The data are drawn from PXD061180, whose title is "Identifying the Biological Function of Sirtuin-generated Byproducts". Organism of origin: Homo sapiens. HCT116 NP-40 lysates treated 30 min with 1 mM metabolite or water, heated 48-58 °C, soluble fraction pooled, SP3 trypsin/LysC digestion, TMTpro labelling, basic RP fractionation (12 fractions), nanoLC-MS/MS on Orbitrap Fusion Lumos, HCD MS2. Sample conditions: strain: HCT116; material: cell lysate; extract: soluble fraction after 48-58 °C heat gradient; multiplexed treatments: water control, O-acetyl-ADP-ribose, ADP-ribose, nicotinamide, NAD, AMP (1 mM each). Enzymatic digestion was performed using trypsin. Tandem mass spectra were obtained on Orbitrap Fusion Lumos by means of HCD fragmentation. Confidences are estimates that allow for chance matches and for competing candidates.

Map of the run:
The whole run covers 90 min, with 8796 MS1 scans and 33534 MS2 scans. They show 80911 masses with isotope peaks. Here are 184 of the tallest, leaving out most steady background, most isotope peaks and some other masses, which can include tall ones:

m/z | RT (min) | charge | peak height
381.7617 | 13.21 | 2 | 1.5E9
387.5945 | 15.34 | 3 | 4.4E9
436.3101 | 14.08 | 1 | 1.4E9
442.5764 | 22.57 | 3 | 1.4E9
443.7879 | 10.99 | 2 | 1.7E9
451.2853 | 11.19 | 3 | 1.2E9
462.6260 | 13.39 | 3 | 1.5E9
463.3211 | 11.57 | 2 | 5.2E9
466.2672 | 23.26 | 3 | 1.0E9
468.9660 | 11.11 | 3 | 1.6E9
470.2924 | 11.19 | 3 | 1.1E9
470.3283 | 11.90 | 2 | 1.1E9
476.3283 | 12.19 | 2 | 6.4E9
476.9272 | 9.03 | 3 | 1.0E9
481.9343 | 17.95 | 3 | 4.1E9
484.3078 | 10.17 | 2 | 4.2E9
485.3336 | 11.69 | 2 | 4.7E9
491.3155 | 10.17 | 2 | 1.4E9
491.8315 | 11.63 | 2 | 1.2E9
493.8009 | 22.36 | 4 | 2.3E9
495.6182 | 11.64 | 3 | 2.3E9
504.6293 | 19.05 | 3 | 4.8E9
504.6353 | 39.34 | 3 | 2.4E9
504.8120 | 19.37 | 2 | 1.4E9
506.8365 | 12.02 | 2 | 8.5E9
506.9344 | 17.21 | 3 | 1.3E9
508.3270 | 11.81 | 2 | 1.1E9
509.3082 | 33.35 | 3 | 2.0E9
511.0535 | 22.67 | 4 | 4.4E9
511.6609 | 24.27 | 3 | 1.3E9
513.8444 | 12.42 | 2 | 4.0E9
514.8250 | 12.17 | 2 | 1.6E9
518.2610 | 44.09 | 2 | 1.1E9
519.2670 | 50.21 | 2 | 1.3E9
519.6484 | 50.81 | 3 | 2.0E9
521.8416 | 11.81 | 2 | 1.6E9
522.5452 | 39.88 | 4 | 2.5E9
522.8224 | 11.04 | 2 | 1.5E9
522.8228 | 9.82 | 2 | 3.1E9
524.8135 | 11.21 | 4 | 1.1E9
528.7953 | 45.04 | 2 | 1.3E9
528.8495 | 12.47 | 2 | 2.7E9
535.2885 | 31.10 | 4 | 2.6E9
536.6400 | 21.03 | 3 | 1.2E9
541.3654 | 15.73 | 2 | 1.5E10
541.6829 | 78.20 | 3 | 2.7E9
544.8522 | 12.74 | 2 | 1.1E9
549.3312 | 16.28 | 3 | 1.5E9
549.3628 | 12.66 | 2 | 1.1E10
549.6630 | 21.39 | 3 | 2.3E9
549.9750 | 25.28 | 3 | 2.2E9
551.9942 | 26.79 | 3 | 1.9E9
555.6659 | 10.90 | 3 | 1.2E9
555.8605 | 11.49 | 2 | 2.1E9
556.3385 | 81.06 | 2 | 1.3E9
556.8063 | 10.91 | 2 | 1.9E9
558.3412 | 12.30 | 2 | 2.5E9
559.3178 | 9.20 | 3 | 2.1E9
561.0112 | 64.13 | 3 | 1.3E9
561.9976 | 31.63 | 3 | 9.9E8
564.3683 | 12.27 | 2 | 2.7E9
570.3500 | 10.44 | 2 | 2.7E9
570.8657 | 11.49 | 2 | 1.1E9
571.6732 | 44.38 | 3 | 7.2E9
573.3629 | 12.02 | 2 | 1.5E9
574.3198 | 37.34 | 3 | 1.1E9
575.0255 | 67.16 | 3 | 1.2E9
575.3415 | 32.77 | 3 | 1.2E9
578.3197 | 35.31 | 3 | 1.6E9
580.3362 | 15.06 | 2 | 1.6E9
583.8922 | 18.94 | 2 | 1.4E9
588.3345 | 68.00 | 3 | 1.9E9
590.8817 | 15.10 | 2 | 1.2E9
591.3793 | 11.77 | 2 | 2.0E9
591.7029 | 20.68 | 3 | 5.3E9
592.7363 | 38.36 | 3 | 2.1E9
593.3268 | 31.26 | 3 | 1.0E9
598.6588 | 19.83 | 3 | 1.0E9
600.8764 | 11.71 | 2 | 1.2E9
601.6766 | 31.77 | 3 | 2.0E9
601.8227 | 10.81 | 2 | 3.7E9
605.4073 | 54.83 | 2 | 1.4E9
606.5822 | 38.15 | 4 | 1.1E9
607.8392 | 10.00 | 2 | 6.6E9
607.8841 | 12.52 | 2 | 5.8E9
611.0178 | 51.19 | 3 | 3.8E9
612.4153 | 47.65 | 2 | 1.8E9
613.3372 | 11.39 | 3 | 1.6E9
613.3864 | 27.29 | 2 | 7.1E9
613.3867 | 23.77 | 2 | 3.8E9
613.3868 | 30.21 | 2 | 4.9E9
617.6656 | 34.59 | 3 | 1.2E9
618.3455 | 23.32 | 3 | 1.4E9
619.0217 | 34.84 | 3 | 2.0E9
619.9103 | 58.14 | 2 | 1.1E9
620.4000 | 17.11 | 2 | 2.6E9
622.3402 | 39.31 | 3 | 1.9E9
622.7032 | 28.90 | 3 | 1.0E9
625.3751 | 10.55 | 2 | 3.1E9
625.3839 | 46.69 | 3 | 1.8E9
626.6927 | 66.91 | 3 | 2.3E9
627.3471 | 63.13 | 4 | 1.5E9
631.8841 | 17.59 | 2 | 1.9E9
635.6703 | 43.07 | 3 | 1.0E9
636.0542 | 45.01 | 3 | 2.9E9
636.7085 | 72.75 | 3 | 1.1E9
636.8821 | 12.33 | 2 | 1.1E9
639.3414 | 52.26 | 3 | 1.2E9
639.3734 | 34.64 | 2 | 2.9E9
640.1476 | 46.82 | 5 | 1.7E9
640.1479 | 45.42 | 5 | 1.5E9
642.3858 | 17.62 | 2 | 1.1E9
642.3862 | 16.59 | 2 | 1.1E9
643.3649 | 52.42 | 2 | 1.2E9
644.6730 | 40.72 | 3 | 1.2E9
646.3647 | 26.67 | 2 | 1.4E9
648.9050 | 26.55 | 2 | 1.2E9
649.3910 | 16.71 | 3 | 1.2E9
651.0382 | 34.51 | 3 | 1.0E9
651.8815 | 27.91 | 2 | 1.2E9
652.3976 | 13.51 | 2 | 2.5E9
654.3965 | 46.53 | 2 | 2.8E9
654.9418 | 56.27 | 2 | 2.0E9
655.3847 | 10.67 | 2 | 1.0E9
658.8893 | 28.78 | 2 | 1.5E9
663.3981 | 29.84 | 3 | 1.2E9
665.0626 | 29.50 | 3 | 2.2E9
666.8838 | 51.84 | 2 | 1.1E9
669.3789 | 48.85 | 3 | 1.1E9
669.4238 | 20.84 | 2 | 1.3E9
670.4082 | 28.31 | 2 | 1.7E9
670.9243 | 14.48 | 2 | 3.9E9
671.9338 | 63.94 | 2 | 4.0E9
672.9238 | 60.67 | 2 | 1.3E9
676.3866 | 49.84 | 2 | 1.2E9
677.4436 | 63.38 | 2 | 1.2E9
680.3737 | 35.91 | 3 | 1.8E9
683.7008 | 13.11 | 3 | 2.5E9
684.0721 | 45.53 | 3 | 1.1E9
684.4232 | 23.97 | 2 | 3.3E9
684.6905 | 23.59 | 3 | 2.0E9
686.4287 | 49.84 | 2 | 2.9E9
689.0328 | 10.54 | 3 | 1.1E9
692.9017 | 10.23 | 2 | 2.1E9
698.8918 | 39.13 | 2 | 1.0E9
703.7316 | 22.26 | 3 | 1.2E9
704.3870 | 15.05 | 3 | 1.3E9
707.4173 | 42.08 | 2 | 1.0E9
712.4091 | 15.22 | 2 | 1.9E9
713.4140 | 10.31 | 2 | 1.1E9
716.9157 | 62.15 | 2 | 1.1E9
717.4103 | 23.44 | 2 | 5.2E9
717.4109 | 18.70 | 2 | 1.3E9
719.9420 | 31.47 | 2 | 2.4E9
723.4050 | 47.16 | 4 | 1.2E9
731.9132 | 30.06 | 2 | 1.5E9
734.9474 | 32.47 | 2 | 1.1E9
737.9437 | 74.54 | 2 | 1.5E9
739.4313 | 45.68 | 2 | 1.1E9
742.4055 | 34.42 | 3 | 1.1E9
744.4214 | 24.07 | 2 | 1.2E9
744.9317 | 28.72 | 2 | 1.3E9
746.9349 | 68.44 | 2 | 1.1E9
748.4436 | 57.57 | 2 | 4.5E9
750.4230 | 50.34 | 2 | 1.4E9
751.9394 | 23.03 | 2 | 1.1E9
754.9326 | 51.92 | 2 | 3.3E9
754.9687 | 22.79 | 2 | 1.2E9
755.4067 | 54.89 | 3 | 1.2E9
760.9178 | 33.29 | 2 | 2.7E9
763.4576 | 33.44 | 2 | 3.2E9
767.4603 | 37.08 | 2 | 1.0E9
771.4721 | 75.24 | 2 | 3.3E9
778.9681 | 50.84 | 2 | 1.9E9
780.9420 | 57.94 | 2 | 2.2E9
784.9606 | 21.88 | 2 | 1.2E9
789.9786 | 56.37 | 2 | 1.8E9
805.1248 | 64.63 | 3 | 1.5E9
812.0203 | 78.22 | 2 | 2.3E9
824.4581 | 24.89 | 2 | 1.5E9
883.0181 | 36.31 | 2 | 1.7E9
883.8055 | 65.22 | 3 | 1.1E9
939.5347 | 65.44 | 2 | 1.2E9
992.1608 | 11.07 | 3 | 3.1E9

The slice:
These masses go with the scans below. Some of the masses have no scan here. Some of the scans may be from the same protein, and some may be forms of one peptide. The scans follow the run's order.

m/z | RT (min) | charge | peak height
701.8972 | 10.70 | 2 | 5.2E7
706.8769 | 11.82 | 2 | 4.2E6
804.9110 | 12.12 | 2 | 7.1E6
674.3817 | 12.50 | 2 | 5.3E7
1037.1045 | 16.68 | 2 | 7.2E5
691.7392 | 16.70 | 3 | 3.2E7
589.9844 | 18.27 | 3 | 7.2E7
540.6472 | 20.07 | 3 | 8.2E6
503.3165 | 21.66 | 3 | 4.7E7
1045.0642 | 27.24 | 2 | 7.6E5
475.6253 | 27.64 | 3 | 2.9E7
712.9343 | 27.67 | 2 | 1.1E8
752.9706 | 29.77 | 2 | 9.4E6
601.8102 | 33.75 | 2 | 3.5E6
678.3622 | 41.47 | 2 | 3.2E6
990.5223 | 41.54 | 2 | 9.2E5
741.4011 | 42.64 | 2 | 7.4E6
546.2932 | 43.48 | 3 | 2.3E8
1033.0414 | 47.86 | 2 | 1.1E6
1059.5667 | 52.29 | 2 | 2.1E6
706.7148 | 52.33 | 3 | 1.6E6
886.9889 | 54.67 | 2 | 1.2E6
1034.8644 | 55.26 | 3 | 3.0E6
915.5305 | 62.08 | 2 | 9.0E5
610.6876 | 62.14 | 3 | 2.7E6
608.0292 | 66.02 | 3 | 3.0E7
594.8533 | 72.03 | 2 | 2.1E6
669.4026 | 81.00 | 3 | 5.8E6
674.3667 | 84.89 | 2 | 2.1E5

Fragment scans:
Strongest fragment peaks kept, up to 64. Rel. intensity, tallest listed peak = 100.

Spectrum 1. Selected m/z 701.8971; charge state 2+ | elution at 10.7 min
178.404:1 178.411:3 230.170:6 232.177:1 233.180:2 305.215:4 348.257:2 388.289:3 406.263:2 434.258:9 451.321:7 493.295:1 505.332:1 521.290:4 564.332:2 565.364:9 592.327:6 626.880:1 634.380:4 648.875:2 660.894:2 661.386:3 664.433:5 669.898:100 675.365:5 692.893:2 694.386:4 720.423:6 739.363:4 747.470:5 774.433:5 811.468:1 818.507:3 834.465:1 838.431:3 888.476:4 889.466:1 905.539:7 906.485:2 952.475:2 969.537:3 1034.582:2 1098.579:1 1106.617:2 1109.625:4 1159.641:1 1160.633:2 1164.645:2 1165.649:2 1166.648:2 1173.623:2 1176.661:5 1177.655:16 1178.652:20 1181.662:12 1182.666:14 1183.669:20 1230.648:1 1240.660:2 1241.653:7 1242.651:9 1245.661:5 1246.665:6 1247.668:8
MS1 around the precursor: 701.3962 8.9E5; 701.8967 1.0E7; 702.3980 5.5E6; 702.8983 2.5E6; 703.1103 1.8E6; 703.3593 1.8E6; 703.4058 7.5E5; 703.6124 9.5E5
Peptide: [TMTpro]-ESAM[Oxidation]VNK[TMTpro] [confident]
From: High affinity cationic amino acid transporter 1 (SLC7A1, P30825)
Explained peaks: 305.215 (intact tag); 406.263 (a1); 434.258 (b1); 451.321 (y1); 493.295 (a2); 521.290 (b2); 564.332 (a3); 565.364 (y2); 592.327 (b3); 664.433 (y3); 669.898 (prec-CH4SO 2+); 675.365 (b4-CH4SO); 692.893 (prec-H2O 2+); 739.363 (b4); 747.470 (y4-CH4SO); 774.433 (b5-CH4SO); 811.468 (y4); 818.507 (y5-CH4SO); 838.431 (b5); 888.476 (b6-CH4SO); 905.539 (y6-CH4SO); 952.475 (b6); 969.537 (y6)

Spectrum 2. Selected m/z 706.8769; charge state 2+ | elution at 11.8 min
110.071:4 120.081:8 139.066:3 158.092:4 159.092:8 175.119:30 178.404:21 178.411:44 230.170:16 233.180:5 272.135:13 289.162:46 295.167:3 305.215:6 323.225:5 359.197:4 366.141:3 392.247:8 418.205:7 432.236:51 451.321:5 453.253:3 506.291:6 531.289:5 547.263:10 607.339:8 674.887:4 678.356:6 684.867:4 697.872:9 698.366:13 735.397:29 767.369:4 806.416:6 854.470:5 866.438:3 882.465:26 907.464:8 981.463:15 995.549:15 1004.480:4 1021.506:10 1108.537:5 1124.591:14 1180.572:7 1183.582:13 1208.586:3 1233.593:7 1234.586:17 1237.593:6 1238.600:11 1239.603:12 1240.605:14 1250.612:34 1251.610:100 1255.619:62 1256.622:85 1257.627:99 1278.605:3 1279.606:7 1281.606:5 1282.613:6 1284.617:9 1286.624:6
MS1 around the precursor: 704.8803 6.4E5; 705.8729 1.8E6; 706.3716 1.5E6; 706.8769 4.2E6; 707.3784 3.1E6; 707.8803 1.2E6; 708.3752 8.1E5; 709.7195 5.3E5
Peptide: [TMTpro]-SNTQFIENR [confident]
From: WASH complex subunit 2A (WASHC2A, Q641Q2) (or a close relative)
Explained peaks: 120.081 (imm. F); 158.092 (y1-NH3); 175.119 (y1); 272.135 (y2-NH3); 289.162 (y2); 305.215 (intact tag); 392.247 (b1); 418.205 (y3); 506.291 (b2); 531.289 (y4); 607.339 (b3); 678.356 (y5); 697.872 (prec-H2O 2+); 698.366 (prec-NH3 2+); 735.397 (b4); 806.416 (y6); 854.470 (a5); 882.465 (b5); 907.464 (y7); 995.549 (b6); 1004.480 (y8-NH3); 1021.506 (y8); 1124.591 (b7)

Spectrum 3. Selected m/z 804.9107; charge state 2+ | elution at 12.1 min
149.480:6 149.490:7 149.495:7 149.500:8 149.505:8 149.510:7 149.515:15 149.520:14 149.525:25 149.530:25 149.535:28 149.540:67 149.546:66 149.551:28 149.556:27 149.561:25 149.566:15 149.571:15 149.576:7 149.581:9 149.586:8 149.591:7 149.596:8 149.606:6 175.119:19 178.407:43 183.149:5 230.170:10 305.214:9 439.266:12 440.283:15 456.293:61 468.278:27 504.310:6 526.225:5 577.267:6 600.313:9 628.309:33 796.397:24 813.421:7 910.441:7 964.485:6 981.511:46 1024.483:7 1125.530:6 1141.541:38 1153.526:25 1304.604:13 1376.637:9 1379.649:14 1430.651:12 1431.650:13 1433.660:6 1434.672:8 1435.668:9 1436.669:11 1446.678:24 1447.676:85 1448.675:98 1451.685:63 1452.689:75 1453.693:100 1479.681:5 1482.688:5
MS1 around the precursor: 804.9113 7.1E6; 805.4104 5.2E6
Peptide: [TMTpro]-YC[Carbamidomethyl]PANNEPIAR [confident]
From: Alpha-aminoadipic semialdehyde dehydrogenase (ALDH7A1, P49419)
Explained peaks: 175.119 (y1); 305.214 (intact tag); 439.266 (y4-NH3); 440.283 (a1); 456.293 (y4); 468.278 (b1); 526.225 (internal PANNE); 600.313 (a2); 628.309 (b2); 796.397 (b4); 813.421 (y7); 910.441 (b5); 964.485 (y9-NH3); 981.511 (y9); 1024.483 (b6); 1125.530 (a7); 1141.541 (y10); 1153.526 (b7)

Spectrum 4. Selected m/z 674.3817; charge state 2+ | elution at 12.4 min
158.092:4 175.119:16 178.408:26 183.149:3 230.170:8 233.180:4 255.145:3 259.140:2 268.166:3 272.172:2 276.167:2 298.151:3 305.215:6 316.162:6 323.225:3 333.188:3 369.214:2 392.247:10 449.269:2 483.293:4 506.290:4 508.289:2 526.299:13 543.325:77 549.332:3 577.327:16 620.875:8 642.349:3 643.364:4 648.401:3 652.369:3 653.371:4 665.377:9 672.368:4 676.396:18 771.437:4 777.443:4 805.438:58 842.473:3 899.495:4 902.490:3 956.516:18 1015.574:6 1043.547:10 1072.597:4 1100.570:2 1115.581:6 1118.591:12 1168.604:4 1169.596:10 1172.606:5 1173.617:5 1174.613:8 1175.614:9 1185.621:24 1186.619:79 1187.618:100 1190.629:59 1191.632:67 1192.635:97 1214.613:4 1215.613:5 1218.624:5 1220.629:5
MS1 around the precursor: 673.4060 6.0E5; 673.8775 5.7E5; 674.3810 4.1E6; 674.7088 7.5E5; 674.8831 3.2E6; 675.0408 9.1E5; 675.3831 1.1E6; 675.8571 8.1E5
Peptide: [TMTpro]-SGGAVEPLGTR [confident]
From: Zinc finger protein ZPR1 (ZPR1, O75312)
Explained peaks: 158.092 (y1-NH3); 175.119 (y1); 259.140 (y2-NH3); 268.166 (internal PLG); 276.167 (y2); 305.215 (intact tag); 316.162 (y3-NH3); 333.188 (y3); 369.214 (internal PLGT); 392.247 (b1); 449.269 (b2); 506.290 (b3); 526.299 (y5-NH3); 543.325 (y5); 549.332 (a4); 577.327 (b4); 648.401 (a5); 665.377 (prec-H2O 2+); 672.368 (y6); 676.396 (b5); 771.437 (y7); 777.443 (a6); 805.438 (b6); 842.473 (y8); 899.495 (y9); 902.490 (b7); 956.516 (y10); 1015.574 (b8); 1072.597 (b9)

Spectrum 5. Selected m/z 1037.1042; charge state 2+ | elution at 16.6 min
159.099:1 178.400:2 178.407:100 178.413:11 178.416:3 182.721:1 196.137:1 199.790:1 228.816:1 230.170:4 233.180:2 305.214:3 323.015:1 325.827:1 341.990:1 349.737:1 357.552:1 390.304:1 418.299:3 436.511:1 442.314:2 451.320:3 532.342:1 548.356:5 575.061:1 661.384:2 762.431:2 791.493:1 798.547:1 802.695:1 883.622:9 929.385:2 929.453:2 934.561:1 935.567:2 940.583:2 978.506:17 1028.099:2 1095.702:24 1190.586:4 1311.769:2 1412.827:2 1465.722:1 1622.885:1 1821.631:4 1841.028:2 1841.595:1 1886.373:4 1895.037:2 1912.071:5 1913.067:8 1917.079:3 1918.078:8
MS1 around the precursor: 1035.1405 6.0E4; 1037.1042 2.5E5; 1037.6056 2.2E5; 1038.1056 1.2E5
Peptide: [TMTpro]-LNETTDPDK[TMTpro]K[TMTpro] [confident]
From: Cysteine--tRNA ligase, cytoplasmic (CARS1, P49589)
Explained peaks: 305.214 (intact tag); 390.304 (a1); 418.299 (b1); 451.320 (y1); 532.342 (b2); 661.384 (b3); 762.431 (b4); 883.622 (y2); 978.506 (b6); 1028.099 (prec-H2O 2+); 1095.702 (y4); 1190.586 (b8); 1311.769 (y6); 1412.827 (y7); 1622.885 (b9)

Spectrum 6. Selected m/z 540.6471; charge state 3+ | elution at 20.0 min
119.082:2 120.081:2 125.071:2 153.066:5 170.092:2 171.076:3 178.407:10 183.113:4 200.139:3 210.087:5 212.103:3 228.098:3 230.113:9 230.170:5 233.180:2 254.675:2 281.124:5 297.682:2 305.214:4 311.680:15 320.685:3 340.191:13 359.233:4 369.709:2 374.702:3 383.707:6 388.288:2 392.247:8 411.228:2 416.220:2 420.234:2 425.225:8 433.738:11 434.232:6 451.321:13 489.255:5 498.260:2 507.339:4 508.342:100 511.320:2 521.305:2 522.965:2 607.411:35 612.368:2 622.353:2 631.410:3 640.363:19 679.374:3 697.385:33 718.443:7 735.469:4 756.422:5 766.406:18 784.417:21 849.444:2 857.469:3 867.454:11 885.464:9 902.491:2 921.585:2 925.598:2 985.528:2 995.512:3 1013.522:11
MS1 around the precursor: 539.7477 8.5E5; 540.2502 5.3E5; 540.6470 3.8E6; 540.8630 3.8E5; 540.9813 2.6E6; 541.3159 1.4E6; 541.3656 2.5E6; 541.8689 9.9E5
Peptide: [TMTpro]-SFTGSTQVGK[TMTpro] [confident]
From: Alpha-aminoadipic semialdehyde dehydrogenase (ALDH7A1, P49419)
Explained peaks: 120.081 (imm. F); 212.103 (internal TQ-H2O); 230.113 (internal TQ); 254.675 (y2 2+); 305.214 (intact tag); 392.247 (b1); 451.321 (y1); 508.342 (y2); 511.320 (a2); 521.305 (b2-H2O); 607.411 (y3); 612.368 (a3); 622.353 (b3-H2O); 640.363 (b3); 679.374 (b4-H2O); 697.385 (b4); 718.443 (y4-NH3); 735.469 (y4); 756.422 (a5); 766.406 (b5-H2O); 784.417 (b5); 857.469 (a6); 867.454 (b6-H2O); 885.464 (b6); 985.528 (a7); 995.512 (b7-H2O); 1013.522 (b7)

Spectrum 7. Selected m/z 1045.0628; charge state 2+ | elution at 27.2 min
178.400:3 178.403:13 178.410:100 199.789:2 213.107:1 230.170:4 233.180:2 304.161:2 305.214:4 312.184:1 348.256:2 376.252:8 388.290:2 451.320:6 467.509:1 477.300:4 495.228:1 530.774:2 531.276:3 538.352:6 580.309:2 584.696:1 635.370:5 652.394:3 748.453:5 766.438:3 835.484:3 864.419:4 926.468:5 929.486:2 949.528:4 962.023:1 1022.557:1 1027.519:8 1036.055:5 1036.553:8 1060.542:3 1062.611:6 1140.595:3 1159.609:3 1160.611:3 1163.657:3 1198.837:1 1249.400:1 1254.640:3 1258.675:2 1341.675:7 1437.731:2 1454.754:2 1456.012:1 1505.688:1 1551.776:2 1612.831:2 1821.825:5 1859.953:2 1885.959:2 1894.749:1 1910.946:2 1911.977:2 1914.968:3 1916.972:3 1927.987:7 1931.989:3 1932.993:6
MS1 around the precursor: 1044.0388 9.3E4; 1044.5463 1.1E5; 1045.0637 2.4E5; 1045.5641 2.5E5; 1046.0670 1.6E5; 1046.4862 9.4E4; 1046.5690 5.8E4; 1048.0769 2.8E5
Peptide: [TMTpro]-ATGTLSNLTC[Carbamidomethyl]NNSK[TMTpro] [confident]
From: Junction plakoglobin (JUP, P14923)
Explained peaks: 305.214 (intact tag); 348.256 (a1); 376.252 (b1); 451.320 (y1); 477.300 (b2); 538.352 (y2); 635.370 (b4); 652.394 (y3); 748.453 (b5); 766.438 (y4); 835.484 (b6); 926.468 (y5); 949.528 (b7); 1027.519 (y6); 1036.055 (prec-H2O 2+); 1036.553 (prec-NH3 2+); 1062.611 (b8); 1140.595 (y7); 1163.657 (b9); 1254.640 (y8); 1341.675 (y9); 1437.731 (b11); 1454.754 (y10); 1551.776 (b12); 1612.831 (y12)

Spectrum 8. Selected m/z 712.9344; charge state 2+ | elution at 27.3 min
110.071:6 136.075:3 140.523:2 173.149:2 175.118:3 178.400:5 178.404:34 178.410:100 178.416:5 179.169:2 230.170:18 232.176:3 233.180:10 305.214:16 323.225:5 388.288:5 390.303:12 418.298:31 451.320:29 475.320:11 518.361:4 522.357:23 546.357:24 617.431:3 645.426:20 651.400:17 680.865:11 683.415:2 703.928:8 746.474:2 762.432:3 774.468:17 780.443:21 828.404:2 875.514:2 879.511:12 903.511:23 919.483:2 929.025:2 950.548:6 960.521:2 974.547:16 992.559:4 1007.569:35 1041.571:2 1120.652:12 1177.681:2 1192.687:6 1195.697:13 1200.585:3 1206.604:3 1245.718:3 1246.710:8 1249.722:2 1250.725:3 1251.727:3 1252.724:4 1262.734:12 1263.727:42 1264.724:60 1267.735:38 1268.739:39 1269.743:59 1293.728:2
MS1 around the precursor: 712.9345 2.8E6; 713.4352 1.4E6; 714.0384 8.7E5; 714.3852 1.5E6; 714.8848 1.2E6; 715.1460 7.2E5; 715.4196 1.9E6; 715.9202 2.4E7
Peptide: [TMTpro]-LGAVEEAK[TMTpro] [confident]
From: Alpha-aminoadipic semialdehyde dehydrogenase (ALDH7A1, P49419)
Explained peaks: 305.214 (intact tag); 390.303 (a1); 418.298 (b1); 451.320 (y1); 475.320 (b2); 518.361 (a3); 522.357 (y2); 546.357 (b3); 617.431 (a4); 645.426 (b4); 651.400 (y3); 703.928 (prec-H2O 2+); 746.474 (a5); 762.432 (y4-H2O); 774.468 (b5); 780.443 (y4); 875.514 (a6); 879.511 (y5); 903.511 (b6); 950.548 (y6); 974.547 (b7); 1007.569 (y7)

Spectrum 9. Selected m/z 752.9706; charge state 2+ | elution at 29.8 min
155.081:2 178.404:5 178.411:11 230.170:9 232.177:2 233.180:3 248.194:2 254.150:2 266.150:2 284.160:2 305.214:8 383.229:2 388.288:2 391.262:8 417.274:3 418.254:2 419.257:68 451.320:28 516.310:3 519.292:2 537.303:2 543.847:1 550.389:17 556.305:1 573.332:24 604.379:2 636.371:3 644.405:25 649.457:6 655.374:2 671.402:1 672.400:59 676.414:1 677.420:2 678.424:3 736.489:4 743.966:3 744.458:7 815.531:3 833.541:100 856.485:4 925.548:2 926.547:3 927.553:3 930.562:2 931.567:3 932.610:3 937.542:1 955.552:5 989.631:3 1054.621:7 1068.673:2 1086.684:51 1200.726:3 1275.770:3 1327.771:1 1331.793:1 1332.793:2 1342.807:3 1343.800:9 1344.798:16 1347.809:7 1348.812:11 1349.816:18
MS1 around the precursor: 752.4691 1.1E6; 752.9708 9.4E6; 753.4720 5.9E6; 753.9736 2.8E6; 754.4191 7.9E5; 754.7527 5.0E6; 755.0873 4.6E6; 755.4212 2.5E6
Peptide: [TMTpro]-NPGVPSVVK[TMTpro] [confident]
From: Regulatory-associated protein of mTOR (RPTOR, Q8N122)
Explained peaks: 155.081 (internal PG); 254.150 (internal PGV); 266.150 (internal VPS-H2O); 284.160 (internal VPS); 305.214 (intact tag); 383.229 (internal VPSV); 391.262 (a1); 417.274 (y5 2+); 419.257 (b1); 451.320 (y1); 516.310 (b2); 537.303 (internal PGVPSV); 543.847 (y8 2+); 550.389 (y2); 556.305 (b3-NH3); 573.332 (b3); 644.405 (a4); 649.457 (y3); 655.374 (b4-NH3); 672.400 (b4); 736.489 (y4); 743.966 (prec-H2O 2+); 744.458 (prec-NH3 2+); 815.531 (y5-H2O); 833.541 (y5); 856.485 (b6); 927.553 (a7); 932.610 (y6); 937.542 (b7-H2O); 955.552 (b7); 989.631 (y7); 1054.621 (b8); 1068.673 (y8-H2O); 1086.684 (y8)

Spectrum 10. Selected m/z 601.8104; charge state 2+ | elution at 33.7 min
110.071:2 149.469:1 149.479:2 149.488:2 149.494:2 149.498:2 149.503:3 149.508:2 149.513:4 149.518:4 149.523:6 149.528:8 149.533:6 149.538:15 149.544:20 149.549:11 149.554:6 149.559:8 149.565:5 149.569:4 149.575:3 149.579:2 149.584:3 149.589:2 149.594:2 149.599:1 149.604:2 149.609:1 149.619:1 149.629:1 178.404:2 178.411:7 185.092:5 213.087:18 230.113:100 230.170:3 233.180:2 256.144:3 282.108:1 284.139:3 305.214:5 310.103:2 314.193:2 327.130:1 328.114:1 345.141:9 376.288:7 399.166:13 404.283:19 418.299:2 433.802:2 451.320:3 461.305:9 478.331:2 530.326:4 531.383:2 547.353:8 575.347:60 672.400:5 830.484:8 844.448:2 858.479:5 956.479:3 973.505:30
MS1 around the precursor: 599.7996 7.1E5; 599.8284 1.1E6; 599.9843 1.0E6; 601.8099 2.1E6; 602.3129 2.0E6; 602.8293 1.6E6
Peptide: [TMTpro]-VGNPWDPN [confident]
From: Alpha-aminoadipic semialdehyde dehydrogenase (ALDH7A1, P49419)
Explained peaks: 213.087 (y2-NH3); 230.113 (y2); 256.144 (internal PW-CO); 284.139 (internal PW); 305.214 (intact tag); 327.130 (y3-H2O); 328.114 (y3-NH3); 345.141 (y3); 376.288 (a1); 399.166 (internal PWD); 404.283 (b1); 461.305 (b2); 547.353 (a3); 575.347 (b3); 672.400 (b4); 830.484 (a5); 858.479 (b5); 956.479 (b6-NH3); 973.505 (b6)

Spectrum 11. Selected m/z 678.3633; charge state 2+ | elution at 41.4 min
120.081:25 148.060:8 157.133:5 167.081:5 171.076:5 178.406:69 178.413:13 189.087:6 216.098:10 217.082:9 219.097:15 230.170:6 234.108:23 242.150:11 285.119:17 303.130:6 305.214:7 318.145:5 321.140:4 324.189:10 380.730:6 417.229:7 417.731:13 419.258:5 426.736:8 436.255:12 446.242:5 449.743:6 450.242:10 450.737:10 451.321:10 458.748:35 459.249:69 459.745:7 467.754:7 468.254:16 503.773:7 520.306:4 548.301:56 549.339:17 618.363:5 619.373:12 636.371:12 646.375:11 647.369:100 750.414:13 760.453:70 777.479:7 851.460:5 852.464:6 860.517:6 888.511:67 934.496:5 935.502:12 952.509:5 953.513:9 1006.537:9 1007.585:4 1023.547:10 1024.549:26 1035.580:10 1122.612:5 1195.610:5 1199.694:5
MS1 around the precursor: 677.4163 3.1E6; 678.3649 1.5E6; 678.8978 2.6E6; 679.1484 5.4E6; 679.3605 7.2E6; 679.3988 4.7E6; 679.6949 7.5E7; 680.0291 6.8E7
Peptide: [TMTpro]-NEVLQFSTN [confident]
From: Zinc finger protein ZPR1 (ZPR1, O75312)
Explained peaks: 120.081 (imm. F); 171.076 (internal ST-H2O); 189.087 (internal ST); 216.098 (y2-H2O); 217.082 (y2-NH3); 234.108 (y2); 242.150 (internal LQ); 303.130 (y3-H2O); 305.214 (intact tag); 321.140 (y3); 419.258 (b1); 520.306 (a2); 548.301 (b2); 619.373 (a3); 647.369 (b3); 760.453 (b4); 860.517 (a5); 888.511 (b5); 1007.585 (a6); 1035.580 (b6); 1122.612 (b7)

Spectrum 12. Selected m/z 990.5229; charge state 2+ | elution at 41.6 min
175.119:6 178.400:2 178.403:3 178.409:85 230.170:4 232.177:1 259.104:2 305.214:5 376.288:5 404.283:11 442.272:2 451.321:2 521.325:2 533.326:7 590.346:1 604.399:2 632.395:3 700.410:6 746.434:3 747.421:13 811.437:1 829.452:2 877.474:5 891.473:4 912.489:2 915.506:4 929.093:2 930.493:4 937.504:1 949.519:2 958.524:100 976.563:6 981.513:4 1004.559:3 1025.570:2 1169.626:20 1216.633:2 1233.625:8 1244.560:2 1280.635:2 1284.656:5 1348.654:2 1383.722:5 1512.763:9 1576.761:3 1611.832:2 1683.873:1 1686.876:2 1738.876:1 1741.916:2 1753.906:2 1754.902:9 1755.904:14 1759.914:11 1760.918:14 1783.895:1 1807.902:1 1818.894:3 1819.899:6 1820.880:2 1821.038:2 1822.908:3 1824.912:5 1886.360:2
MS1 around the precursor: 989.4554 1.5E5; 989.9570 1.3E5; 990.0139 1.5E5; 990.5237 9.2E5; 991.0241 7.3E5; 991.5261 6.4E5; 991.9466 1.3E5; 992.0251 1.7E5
Peptide: [TMTpro]-VEVDGSIM[Oxidation]EGGGQILR [confident]
From: RNA 3'-terminal phosphate cyclase (RTCA, O00442)
Explained peaks: 175.119 (y1); 305.214 (intact tag); 376.288 (a1); 404.283 (b1); 533.326 (b2); 604.399 (a3); 632.395 (b3); 700.410 (y7); 747.421 (b4); 811.437 (y8-H2O); 829.452 (y8); 891.473 (b6); 912.489 (y9-CH4SO); 958.524 (prec-CH4SO 2+); 976.563 (a7); 981.513 (prec-H2O 2+); 1004.559 (b7); 1025.570 (y10-CH4SO); 1169.626 (y12-CH4SO); 1216.633 (b9-CH4SO); 1233.625 (y12); 1280.635 (b9); 1284.656 (y13-CH4SO); 1348.654 (y13); 1383.722 (y14-CH4SO); 1512.763 (y15-CH4SO); 1576.761 (y15)

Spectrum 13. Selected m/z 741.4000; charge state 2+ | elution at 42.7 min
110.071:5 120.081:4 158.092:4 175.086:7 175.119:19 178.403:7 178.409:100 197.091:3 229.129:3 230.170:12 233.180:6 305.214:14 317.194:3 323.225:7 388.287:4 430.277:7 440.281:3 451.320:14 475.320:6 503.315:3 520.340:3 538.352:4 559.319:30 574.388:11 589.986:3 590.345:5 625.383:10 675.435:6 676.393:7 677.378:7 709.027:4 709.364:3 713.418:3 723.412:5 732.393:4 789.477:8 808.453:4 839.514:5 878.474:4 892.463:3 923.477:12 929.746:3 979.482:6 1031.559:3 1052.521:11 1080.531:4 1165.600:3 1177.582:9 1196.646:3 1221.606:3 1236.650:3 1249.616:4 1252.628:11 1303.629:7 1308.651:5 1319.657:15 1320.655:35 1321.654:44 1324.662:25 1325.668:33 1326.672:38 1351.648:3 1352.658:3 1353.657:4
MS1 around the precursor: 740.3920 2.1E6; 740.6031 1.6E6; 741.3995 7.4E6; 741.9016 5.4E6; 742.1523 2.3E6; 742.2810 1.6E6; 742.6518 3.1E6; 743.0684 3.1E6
Peptide: [TMTpro]-PTSFADELAAR [confident]
From: WASH complex subunit 2A (WASHC2A, Q641Q2) (or a close relative)
Explained peaks: 120.081 (imm. F); 158.092 (y1-NH3); 175.119 (y1); 229.129 (y2-NH3); 305.214 (intact tag); 317.194 (y3); 430.277 (y4); 475.320 (a2); 503.315 (b2); 559.319 (y5); 590.345 (b3); 732.393 (prec-H2O 2+); 808.453 (b5); 923.477 (b6); 979.482 (y9); 1052.521 (b7); 1080.531 (y10); 1165.600 (b8); 1236.650 (b9)

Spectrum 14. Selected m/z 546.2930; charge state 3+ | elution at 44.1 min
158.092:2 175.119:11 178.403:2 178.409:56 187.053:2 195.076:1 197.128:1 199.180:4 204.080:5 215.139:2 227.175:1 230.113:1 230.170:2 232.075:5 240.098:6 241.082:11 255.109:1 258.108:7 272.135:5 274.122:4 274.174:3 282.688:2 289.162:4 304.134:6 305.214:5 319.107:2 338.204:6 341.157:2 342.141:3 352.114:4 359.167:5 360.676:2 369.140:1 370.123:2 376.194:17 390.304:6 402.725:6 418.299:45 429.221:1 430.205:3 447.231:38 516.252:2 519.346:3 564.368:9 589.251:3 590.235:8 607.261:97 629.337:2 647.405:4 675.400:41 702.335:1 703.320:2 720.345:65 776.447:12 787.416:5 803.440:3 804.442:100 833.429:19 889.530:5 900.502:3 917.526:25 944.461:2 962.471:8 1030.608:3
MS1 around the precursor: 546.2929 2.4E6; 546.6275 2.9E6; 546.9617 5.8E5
Peptide: [TMTpro]-LEQELLC[Carbamidomethyl]ASNR [confident]
From: A-kinase anchor protein 9 (AKAP9, Q99996)
Explained peaks: 158.092 (y1-NH3); 175.119 (y1); 199.180 (internal LL-CO); 204.080 (internal C[Carbamidomethyl]A-CO); 227.175 (internal LL); 230.113 (internal EQ-CO); 232.075 (internal C[Carbamidomethyl]A); 240.098 (internal EQ-H2O); 258.108 (internal EQ); 272.135 (y2-NH3); 274.122 (internal LC[Carbamidomethyl]); 289.162 (y2); 304.134 (y5 2+); 305.214 (intact tag); 319.107 (internal C[Carbamidomethyl]AS); 359.167 (y3-NH3); 360.676 (y6 2+); 376.194 (y3); 390.304 (a1); 418.299 (b1); 429.221 (y4-H2O); 430.205 (y4-NH3); 447.231 (y4); 516.252 (internal ELLC[Carbamidomethyl]); 519.346 (a2); 589.251 (y5-H2O); 590.235 (y5-NH3); 607.261 (y5); 647.405 (a3); 675.400 (b3); 702.335 (y6-H2O); 703.320 (y6-NH3); 720.345 (y6); 776.447 (a4); 787.416 (b4-NH3); 804.442 (b4); 833.429 (y7); 889.530 (a5); 900.502 (b5-NH3); 917.526 (b5); 944.461 (y8-H2O); 962.471 (y8); 1030.608 (b6)

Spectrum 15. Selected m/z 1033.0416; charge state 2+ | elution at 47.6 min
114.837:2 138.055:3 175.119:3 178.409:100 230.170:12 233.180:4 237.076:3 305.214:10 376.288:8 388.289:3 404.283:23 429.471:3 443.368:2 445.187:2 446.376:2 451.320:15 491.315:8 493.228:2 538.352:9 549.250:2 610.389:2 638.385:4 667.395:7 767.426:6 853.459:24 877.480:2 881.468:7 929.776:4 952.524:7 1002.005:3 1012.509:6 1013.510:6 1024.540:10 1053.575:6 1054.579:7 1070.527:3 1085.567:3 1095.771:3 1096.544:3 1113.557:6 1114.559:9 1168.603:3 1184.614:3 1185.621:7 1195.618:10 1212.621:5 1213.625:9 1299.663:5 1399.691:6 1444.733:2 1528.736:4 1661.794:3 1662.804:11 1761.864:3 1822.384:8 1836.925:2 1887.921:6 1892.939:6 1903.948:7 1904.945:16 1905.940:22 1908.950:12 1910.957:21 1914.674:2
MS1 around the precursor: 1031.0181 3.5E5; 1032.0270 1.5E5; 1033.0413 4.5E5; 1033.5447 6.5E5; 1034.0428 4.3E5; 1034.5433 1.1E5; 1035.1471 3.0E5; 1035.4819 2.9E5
Peptide: [TMTpro]-VSFENMTVGEESK[TMTpro] [confident]
From: A-kinase anchor protein 9 (AKAP9, Q99996)
Explained peaks: 305.214 (intact tag); 376.288 (a1); 404.283 (b1); 451.320 (y1); 491.315 (b2); 538.352 (y2); 610.389 (a3); 638.385 (b3); 667.395 (y3); 767.426 (b4); 853.459 (y5); 881.468 (b5); 952.524 (y6); 1012.509 (b6); 1013.510 (b6 isotope); 1053.575 (y7); 1054.579 (y7 isotope); 1085.567 (a7); 1113.557 (b7); 1184.614 (y8); 1212.621 (b8); 1661.794 (y12)

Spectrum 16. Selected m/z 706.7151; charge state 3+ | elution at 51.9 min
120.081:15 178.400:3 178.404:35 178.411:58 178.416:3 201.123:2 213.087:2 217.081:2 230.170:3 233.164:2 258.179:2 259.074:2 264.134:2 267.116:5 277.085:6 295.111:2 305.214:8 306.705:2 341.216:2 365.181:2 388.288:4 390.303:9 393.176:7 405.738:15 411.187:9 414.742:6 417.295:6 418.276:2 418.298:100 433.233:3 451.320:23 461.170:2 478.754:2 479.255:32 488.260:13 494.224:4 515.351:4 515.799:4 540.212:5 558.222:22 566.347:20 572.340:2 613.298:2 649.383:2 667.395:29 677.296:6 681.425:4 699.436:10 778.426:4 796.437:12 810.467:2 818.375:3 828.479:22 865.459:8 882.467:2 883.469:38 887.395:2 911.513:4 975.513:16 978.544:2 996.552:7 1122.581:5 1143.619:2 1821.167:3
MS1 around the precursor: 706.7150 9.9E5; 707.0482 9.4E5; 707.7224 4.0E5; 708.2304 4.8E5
Peptide: [TMTpro]-IPPSEM[Oxidation]FLSETDK[TMTpro] [confident]
From: Cysteine--tRNA ligase, cytoplasmic (CARS1, P49589)
Explained peaks: 120.081 (imm. F); 201.123 (internal LS); 217.081 (internal SE); 259.074 (internal EM[Oxidation]-H2O); 267.116 (internal M[Oxidation]F-CO); 277.085 (internal EM[Oxidation]); 295.111 (internal M[Oxidation]F); 305.214 (intact tag); 390.303 (a1); 411.187 (internal PPSE); 418.298 (b1); 433.233 (y5-H2O 2+); 451.320 (y1); 461.170 (internal PSEM[Oxidation]); 515.351 (b2); 558.222 (internal PPSEM[Oxidation]); 566.347 (y2); 649.383 (y3-H2O); 667.395 (y3); 681.425 (b4-H2O); 699.436 (b4); 778.426 (y4-H2O); 796.437 (y4); 810.467 (b5-H2O); 828.479 (b5); 865.459 (y5-H2O); 883.469 (y5); 911.513 (b6-CH4SO); 975.513 (b6); 978.544 (y6-H2O); 996.552 (y6); 1122.581 (b7); 1143.619 (y7)

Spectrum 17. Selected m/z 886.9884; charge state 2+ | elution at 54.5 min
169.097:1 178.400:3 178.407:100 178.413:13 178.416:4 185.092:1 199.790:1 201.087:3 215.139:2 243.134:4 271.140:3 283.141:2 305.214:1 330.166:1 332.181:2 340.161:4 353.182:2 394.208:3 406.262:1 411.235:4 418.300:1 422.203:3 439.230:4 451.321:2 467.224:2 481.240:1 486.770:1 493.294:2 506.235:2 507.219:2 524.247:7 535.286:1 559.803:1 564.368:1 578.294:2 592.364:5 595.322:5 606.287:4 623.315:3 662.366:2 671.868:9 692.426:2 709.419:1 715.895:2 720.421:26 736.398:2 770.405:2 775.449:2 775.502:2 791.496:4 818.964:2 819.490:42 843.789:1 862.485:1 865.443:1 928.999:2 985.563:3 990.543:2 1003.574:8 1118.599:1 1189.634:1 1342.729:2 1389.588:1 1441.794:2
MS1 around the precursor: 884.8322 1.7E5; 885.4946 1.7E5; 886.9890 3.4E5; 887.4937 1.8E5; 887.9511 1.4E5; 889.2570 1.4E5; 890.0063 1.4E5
Peptide: [TMTpro]-TSVQVPSPANGVIEA [confident]
From: Dihydrolipoyllysine-residue succinyltransferase component of 2-oxoglutarate dehydrogenase complex, mitochondrial (DLST, P36957)
Explained peaks: 201.087 (y2-H2O); 271.140 (internal NGV); 283.141 (internal PAN); 305.214 (intact tag); 332.181 (y3); 340.161 (internal PANG); 353.182 (internal PSPA); 406.262 (b1); 439.230 (internal PANGV); 467.224 (internal PSPAN); 493.294 (b2); 524.247 (internal PSPANG); 564.368 (a3); 592.364 (b3); 692.426 (a4); 720.421 (b4); 770.405 (y8); 791.496 (a5); 819.490 (b5); 985.563 (b7-H2O); 1003.574 (b7); 1342.729 (b11); 1441.794 (b12)

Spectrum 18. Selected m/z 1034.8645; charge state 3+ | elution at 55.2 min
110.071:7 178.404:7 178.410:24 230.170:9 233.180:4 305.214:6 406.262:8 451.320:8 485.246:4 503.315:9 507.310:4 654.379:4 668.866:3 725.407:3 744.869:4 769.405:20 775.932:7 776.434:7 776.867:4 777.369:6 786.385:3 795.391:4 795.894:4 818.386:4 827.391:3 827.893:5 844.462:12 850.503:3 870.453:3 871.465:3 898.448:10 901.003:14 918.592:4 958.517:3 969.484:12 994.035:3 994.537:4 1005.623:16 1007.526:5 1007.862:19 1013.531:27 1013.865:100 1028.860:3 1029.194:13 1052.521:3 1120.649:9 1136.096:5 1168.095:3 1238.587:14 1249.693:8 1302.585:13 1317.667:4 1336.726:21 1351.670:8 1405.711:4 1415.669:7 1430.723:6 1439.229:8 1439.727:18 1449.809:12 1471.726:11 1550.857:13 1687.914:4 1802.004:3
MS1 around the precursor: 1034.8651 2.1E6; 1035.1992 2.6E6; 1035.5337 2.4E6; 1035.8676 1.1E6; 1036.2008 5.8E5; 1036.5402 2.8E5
Peptide: no peptide assigned

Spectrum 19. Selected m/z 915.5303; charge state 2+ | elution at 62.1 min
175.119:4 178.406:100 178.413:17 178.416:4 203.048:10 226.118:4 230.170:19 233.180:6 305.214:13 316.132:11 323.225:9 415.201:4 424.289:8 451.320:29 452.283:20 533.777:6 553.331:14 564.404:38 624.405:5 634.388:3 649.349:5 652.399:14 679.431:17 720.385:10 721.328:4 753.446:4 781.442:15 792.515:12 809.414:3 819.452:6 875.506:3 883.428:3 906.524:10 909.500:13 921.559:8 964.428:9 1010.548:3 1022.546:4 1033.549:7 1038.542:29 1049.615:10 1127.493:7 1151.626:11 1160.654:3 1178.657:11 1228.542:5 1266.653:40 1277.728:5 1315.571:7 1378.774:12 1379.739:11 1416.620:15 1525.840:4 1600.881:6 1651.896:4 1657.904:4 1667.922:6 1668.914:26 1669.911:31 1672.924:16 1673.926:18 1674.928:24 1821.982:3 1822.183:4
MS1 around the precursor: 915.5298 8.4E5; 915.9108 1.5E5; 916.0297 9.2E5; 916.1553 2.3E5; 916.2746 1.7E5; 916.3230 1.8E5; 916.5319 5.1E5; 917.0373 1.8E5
Peptide: [TMTpro]-FTVEQEIDLK[TMTpro] [confident]
From: Neuroserpin (SERPINI1, Q99574)
Explained peaks: 305.214 (intact tag); 424.289 (a1); 451.320 (y1); 452.283 (b1); 553.331 (b2); 564.404 (y2); 624.405 (a3); 634.388 (b3-H2O); 652.399 (b3); 679.431 (y3); 753.446 (a4); 781.442 (b4); 792.515 (y4); 906.524 (prec-H2O 2+); 909.500 (b5); 921.559 (y5); 1010.548 (a6); 1038.542 (b6); 1049.615 (y6); 1151.626 (b7); 1160.654 (y7-H2O); 1178.657 (y7); 1266.653 (b8); 1277.728 (y8); 1378.774 (y9); 1379.739 (b9)

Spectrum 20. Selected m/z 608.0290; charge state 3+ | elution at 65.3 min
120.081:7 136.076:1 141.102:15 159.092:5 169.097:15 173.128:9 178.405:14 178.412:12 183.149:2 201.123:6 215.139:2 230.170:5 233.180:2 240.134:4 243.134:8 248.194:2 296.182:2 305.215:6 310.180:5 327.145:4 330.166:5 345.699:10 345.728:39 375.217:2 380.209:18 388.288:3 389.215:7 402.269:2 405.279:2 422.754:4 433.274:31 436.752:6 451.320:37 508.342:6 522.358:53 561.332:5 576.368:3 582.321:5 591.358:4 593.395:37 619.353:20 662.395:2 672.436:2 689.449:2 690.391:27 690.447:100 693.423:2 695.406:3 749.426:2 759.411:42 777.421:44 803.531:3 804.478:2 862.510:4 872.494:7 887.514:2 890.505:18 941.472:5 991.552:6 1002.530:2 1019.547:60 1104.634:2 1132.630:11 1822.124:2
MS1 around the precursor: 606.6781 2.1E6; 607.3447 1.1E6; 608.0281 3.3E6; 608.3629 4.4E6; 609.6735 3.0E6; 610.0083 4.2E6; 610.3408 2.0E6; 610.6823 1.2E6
Peptide: [TMTpro]-QWASLELPAAK[TMTpro] [confident]
From: Cysteine and histidine-rich domain-containing protein 1 (CHORDC1, Q9UHD1)
Explained peaks: 141.102 (internal PA-CO); 159.092 (imm. W); 169.097 (internal PA); 173.128 (internal SL-CO); 201.123 (internal SL); 215.139 (internal LE-CO); 240.134 (internal PAA); 243.134 (internal LE); 305.215 (intact tag); 330.166 (internal SLE); 345.728 (y4 2+); 402.269 (y5 2+); 405.279 (a1); 433.274 (b1); 451.320 (y1); 522.358 (y2); 576.368 (y3-NH3); 591.358 (a2); 593.395 (y3); 619.353 (b2); 662.395 (a3); 672.436 (y4-H2O); 690.391 (b3); 690.447 (y4); 695.406 (y10 2+); 749.426 (a4); 759.411 (b4-H2O); 777.421 (b4); 803.531 (y5); 862.510 (a5); 872.494 (b5-H2O); 890.505 (b5); 991.552 (a6); 1002.530 (b6-NH3); 1019.547 (b6); 1104.634 (a7); 1132.630 (b7)

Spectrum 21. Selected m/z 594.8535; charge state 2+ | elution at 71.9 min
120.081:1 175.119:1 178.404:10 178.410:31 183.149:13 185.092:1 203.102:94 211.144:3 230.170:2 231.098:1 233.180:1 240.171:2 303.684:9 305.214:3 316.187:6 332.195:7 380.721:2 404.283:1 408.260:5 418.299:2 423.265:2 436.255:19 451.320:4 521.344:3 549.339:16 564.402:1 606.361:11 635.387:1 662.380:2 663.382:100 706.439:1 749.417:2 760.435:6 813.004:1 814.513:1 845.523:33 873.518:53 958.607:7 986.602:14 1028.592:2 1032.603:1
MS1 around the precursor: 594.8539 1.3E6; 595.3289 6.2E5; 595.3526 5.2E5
Peptide: [TMTpro]-MIGGPILPS [confident]
From: Alpha-aminoadipic semialdehyde dehydrogenase (ALDH7A1, P49419)
Explained peaks: 183.149 (internal PI-CO); 185.092 (y2-H2O); 203.102 (y2); 211.144 (internal PI); 305.214 (intact tag); 316.187 (y3); 408.260 (a1); 436.255 (b1); 521.344 (a2); 549.339 (b2); 606.361 (b3); 635.387 (a4); 663.382 (b4); 760.435 (b5); 845.523 (a6); 873.518 (b6); 958.607 (a7); 986.602 (b7)

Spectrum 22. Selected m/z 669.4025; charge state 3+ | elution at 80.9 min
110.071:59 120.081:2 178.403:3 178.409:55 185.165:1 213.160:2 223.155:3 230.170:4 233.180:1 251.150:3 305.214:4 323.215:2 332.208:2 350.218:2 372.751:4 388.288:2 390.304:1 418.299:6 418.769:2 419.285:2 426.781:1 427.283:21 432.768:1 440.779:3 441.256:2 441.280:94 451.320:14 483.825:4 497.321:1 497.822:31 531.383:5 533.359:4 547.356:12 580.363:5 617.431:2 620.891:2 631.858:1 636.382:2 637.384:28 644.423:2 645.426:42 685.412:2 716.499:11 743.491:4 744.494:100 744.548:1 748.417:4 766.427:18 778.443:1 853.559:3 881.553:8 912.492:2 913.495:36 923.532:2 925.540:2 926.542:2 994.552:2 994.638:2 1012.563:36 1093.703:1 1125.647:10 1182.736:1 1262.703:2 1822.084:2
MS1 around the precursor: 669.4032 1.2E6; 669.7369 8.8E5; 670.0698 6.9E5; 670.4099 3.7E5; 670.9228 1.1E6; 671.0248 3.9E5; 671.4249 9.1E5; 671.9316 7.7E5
Peptide: [TMTpro]-LLNVHIVFEGEK[TMTpro] [confident]
From: Cysteine and histidine-rich domain-containing protein 1 (CHORDC1, Q9UHD1)
Explained peaks: 110.071 (imm. H); 120.081 (imm. F); 185.165 (internal IV-CO); 213.160 (internal IV); 223.155 (internal HI-CO); 251.150 (internal HI); 305.214 (intact tag); 350.218 (internal VHI); 390.304 (a1); 418.299 (b1); 432.768 (b5-NH3 2+); 441.280 (b5 2+); 451.320 (y1); 497.822 (b6 2+); 531.383 (b2); 547.356 (b7 2+); 580.363 (y2); 617.431 (a3); 620.891 (b8 2+); 631.858 (y8 2+); 637.384 (y3); 645.426 (b3); 685.412 (b9 2+); 716.499 (a4); 744.494 (b4); 748.417 (y4-H2O); 766.427 (y4); 778.443 (b11 2+); 853.559 (a5); 881.553 (b5); 913.495 (y5); 994.552 (y6-H2O); 994.638 (b6); 1012.563 (y6); 1093.703 (b7); 1125.647 (y7); 1262.703 (y8)

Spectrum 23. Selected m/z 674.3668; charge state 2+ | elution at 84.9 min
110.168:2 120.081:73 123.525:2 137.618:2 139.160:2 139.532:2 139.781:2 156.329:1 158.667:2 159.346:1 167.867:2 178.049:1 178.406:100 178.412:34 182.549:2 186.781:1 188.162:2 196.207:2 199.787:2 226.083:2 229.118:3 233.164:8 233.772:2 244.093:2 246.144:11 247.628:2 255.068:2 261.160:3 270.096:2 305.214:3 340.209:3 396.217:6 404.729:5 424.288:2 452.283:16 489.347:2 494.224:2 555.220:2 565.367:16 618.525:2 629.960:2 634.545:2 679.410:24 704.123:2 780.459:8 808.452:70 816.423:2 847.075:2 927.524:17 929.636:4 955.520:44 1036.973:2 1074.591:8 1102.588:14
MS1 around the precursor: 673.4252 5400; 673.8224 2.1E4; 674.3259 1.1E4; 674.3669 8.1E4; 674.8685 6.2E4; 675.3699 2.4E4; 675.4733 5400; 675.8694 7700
Peptide: [TMTpro]-FLNEFFLN [confident]
From: Cysteine--tRNA ligase, cytoplasmic (CARS1, P49589)
Explained peaks: 120.081 (imm. F); 226.083 (internal NE-H2O); 229.118 (y2-NH3); 233.164 (internal FL-CO); 244.093 (internal NE); 246.144 (y2); 261.160 (internal FL); 305.214 (intact tag); 424.288 (a1); 452.283 (b1); 565.367 (b2); 679.410 (b3); 780.459 (a4); 808.452 (b4); 927.524 (a5); 955.520 (b5); 1074.591 (a6); 1102.588 (b6)

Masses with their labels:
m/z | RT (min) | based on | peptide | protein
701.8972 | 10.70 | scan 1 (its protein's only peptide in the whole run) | [TMTpro]-ESAM[Oxidation]VNK[TMTpro] | SLC7A1 (rests on one peptide)
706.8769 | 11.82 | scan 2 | [TMTpro]-SNTQFIENR | WASHC2A (or a close relative)
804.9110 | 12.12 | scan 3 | [TMTpro]-YC[Carbamidomethyl]PANNEPIAR | ALDH7A1
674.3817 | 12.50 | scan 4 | [TMTpro]-SGGAVEPLGTR | ZPR1
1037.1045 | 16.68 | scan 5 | [TMTpro]-LNETTDPDK[TMTpro]K[TMTpro] | CARS1
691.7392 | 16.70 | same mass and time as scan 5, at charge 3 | [TMTpro]-LNETTDPDK[TMTpro]K[TMTpro] | CARS1
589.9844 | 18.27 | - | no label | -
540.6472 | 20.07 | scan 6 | [TMTpro]-SFTGSTQVGK[TMTpro] | ALDH7A1
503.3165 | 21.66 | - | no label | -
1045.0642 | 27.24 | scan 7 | [TMTpro]-ATGTLSNLTC[Carbamidomethyl]NNSK[TMTpro] | JUP
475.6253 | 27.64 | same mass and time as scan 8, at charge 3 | [TMTpro]-LGAVEEAK[TMTpro] | ALDH7A1
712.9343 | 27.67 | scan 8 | [TMTpro]-LGAVEEAK[TMTpro] | ALDH7A1
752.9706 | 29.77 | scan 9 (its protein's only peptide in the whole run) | [TMTpro]-NPGVPSVVK[TMTpro] | RPTOR (rests on one peptide)
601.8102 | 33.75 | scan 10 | [TMTpro]-VGNPWDPN | ALDH7A1
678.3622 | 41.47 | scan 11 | [TMTpro]-NEVLQFSTN | ZPR1
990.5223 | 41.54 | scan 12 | [TMTpro]-VEVDGSIM[Oxidation]EGGGQILR | RTCA
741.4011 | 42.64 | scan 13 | [TMTpro]-PTSFADELAAR | WASHC2A (or a close relative)
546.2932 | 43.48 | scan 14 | [TMTpro]-LEQELLC[Carbamidomethyl]ASNR | AKAP9
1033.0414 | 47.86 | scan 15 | [TMTpro]-VSFENMTVGEESK[TMTpro] | AKAP9
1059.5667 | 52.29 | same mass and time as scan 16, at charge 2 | [TMTpro]-IPPSEM[Oxidation]FLSETDK[TMTpro] | CARS1
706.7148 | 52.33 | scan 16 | [TMTpro]-IPPSEM[Oxidation]FLSETDK[TMTpro] | CARS1
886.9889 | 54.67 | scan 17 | [TMTpro]-TSVQVPSPANGVIEA | DLST
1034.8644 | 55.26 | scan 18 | no label | -
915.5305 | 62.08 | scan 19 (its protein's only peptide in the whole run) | [TMTpro]-FTVEQEIDLK[TMTpro] | SERPINI1 (rests on one peptide)
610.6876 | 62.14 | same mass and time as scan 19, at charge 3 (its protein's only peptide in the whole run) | [TMTpro]-FTVEQEIDLK[TMTpro] | SERPINI1 (rests on one peptide)
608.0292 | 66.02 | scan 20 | [TMTpro]-QWASLELPAAK[TMTpro] | CHORDC1
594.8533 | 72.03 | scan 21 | [TMTpro]-MIGGPILPS | ALDH7A1
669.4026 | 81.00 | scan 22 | [TMTpro]-LLNVHIVFEGEK[TMTpro] | CHORDC1
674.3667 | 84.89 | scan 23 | [TMTpro]-FLNEFFLN | CARS1

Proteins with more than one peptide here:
- Scans 2 and 13: 2 peptides of WASH complex subunit 2A (WASHC2A, Q641Q2). These scans cover residues 90-98 and 286-296 of its 1341 residues. Each could also come from a close relative.
- Scans 3, 6, 8, 10 and 21: 5 peptides of Alpha-aminoadipic semialdehyde dehydrogenase (ALDH7A1, P49419). These scans cover residues 69-79, 163-171, 271-280, 359-366 and 382-389 of its 539 residues.
- Scans 4 and 11: 2 peptides of Zinc finger protein ZPR1 (ZPR1, O75312). These scans cover residues 250-258 and 300-310 of its 459 residues.
- Scans 5, 16 and 23: 3 peptides of Cysteine--tRNA ligase, cytoplasmic (CARS1, P49589). These scans cover residues 140-149, 458-465 and 685-697 of its 748 residues.
- Scans 14 and 15: 2 peptides of A-kinase anchor protein 9 (AKAP9, Q99996). These scans cover residues 1054-1066 and 1948-1958 of its 3907 residues.
- Scans 20 and 22: 2 peptides of Cysteine and histidine-rich domain-containing protein 1 (CHORDC1, Q9UHD1). These scans cover residues 263-274 and 311-321 of its 332 residues.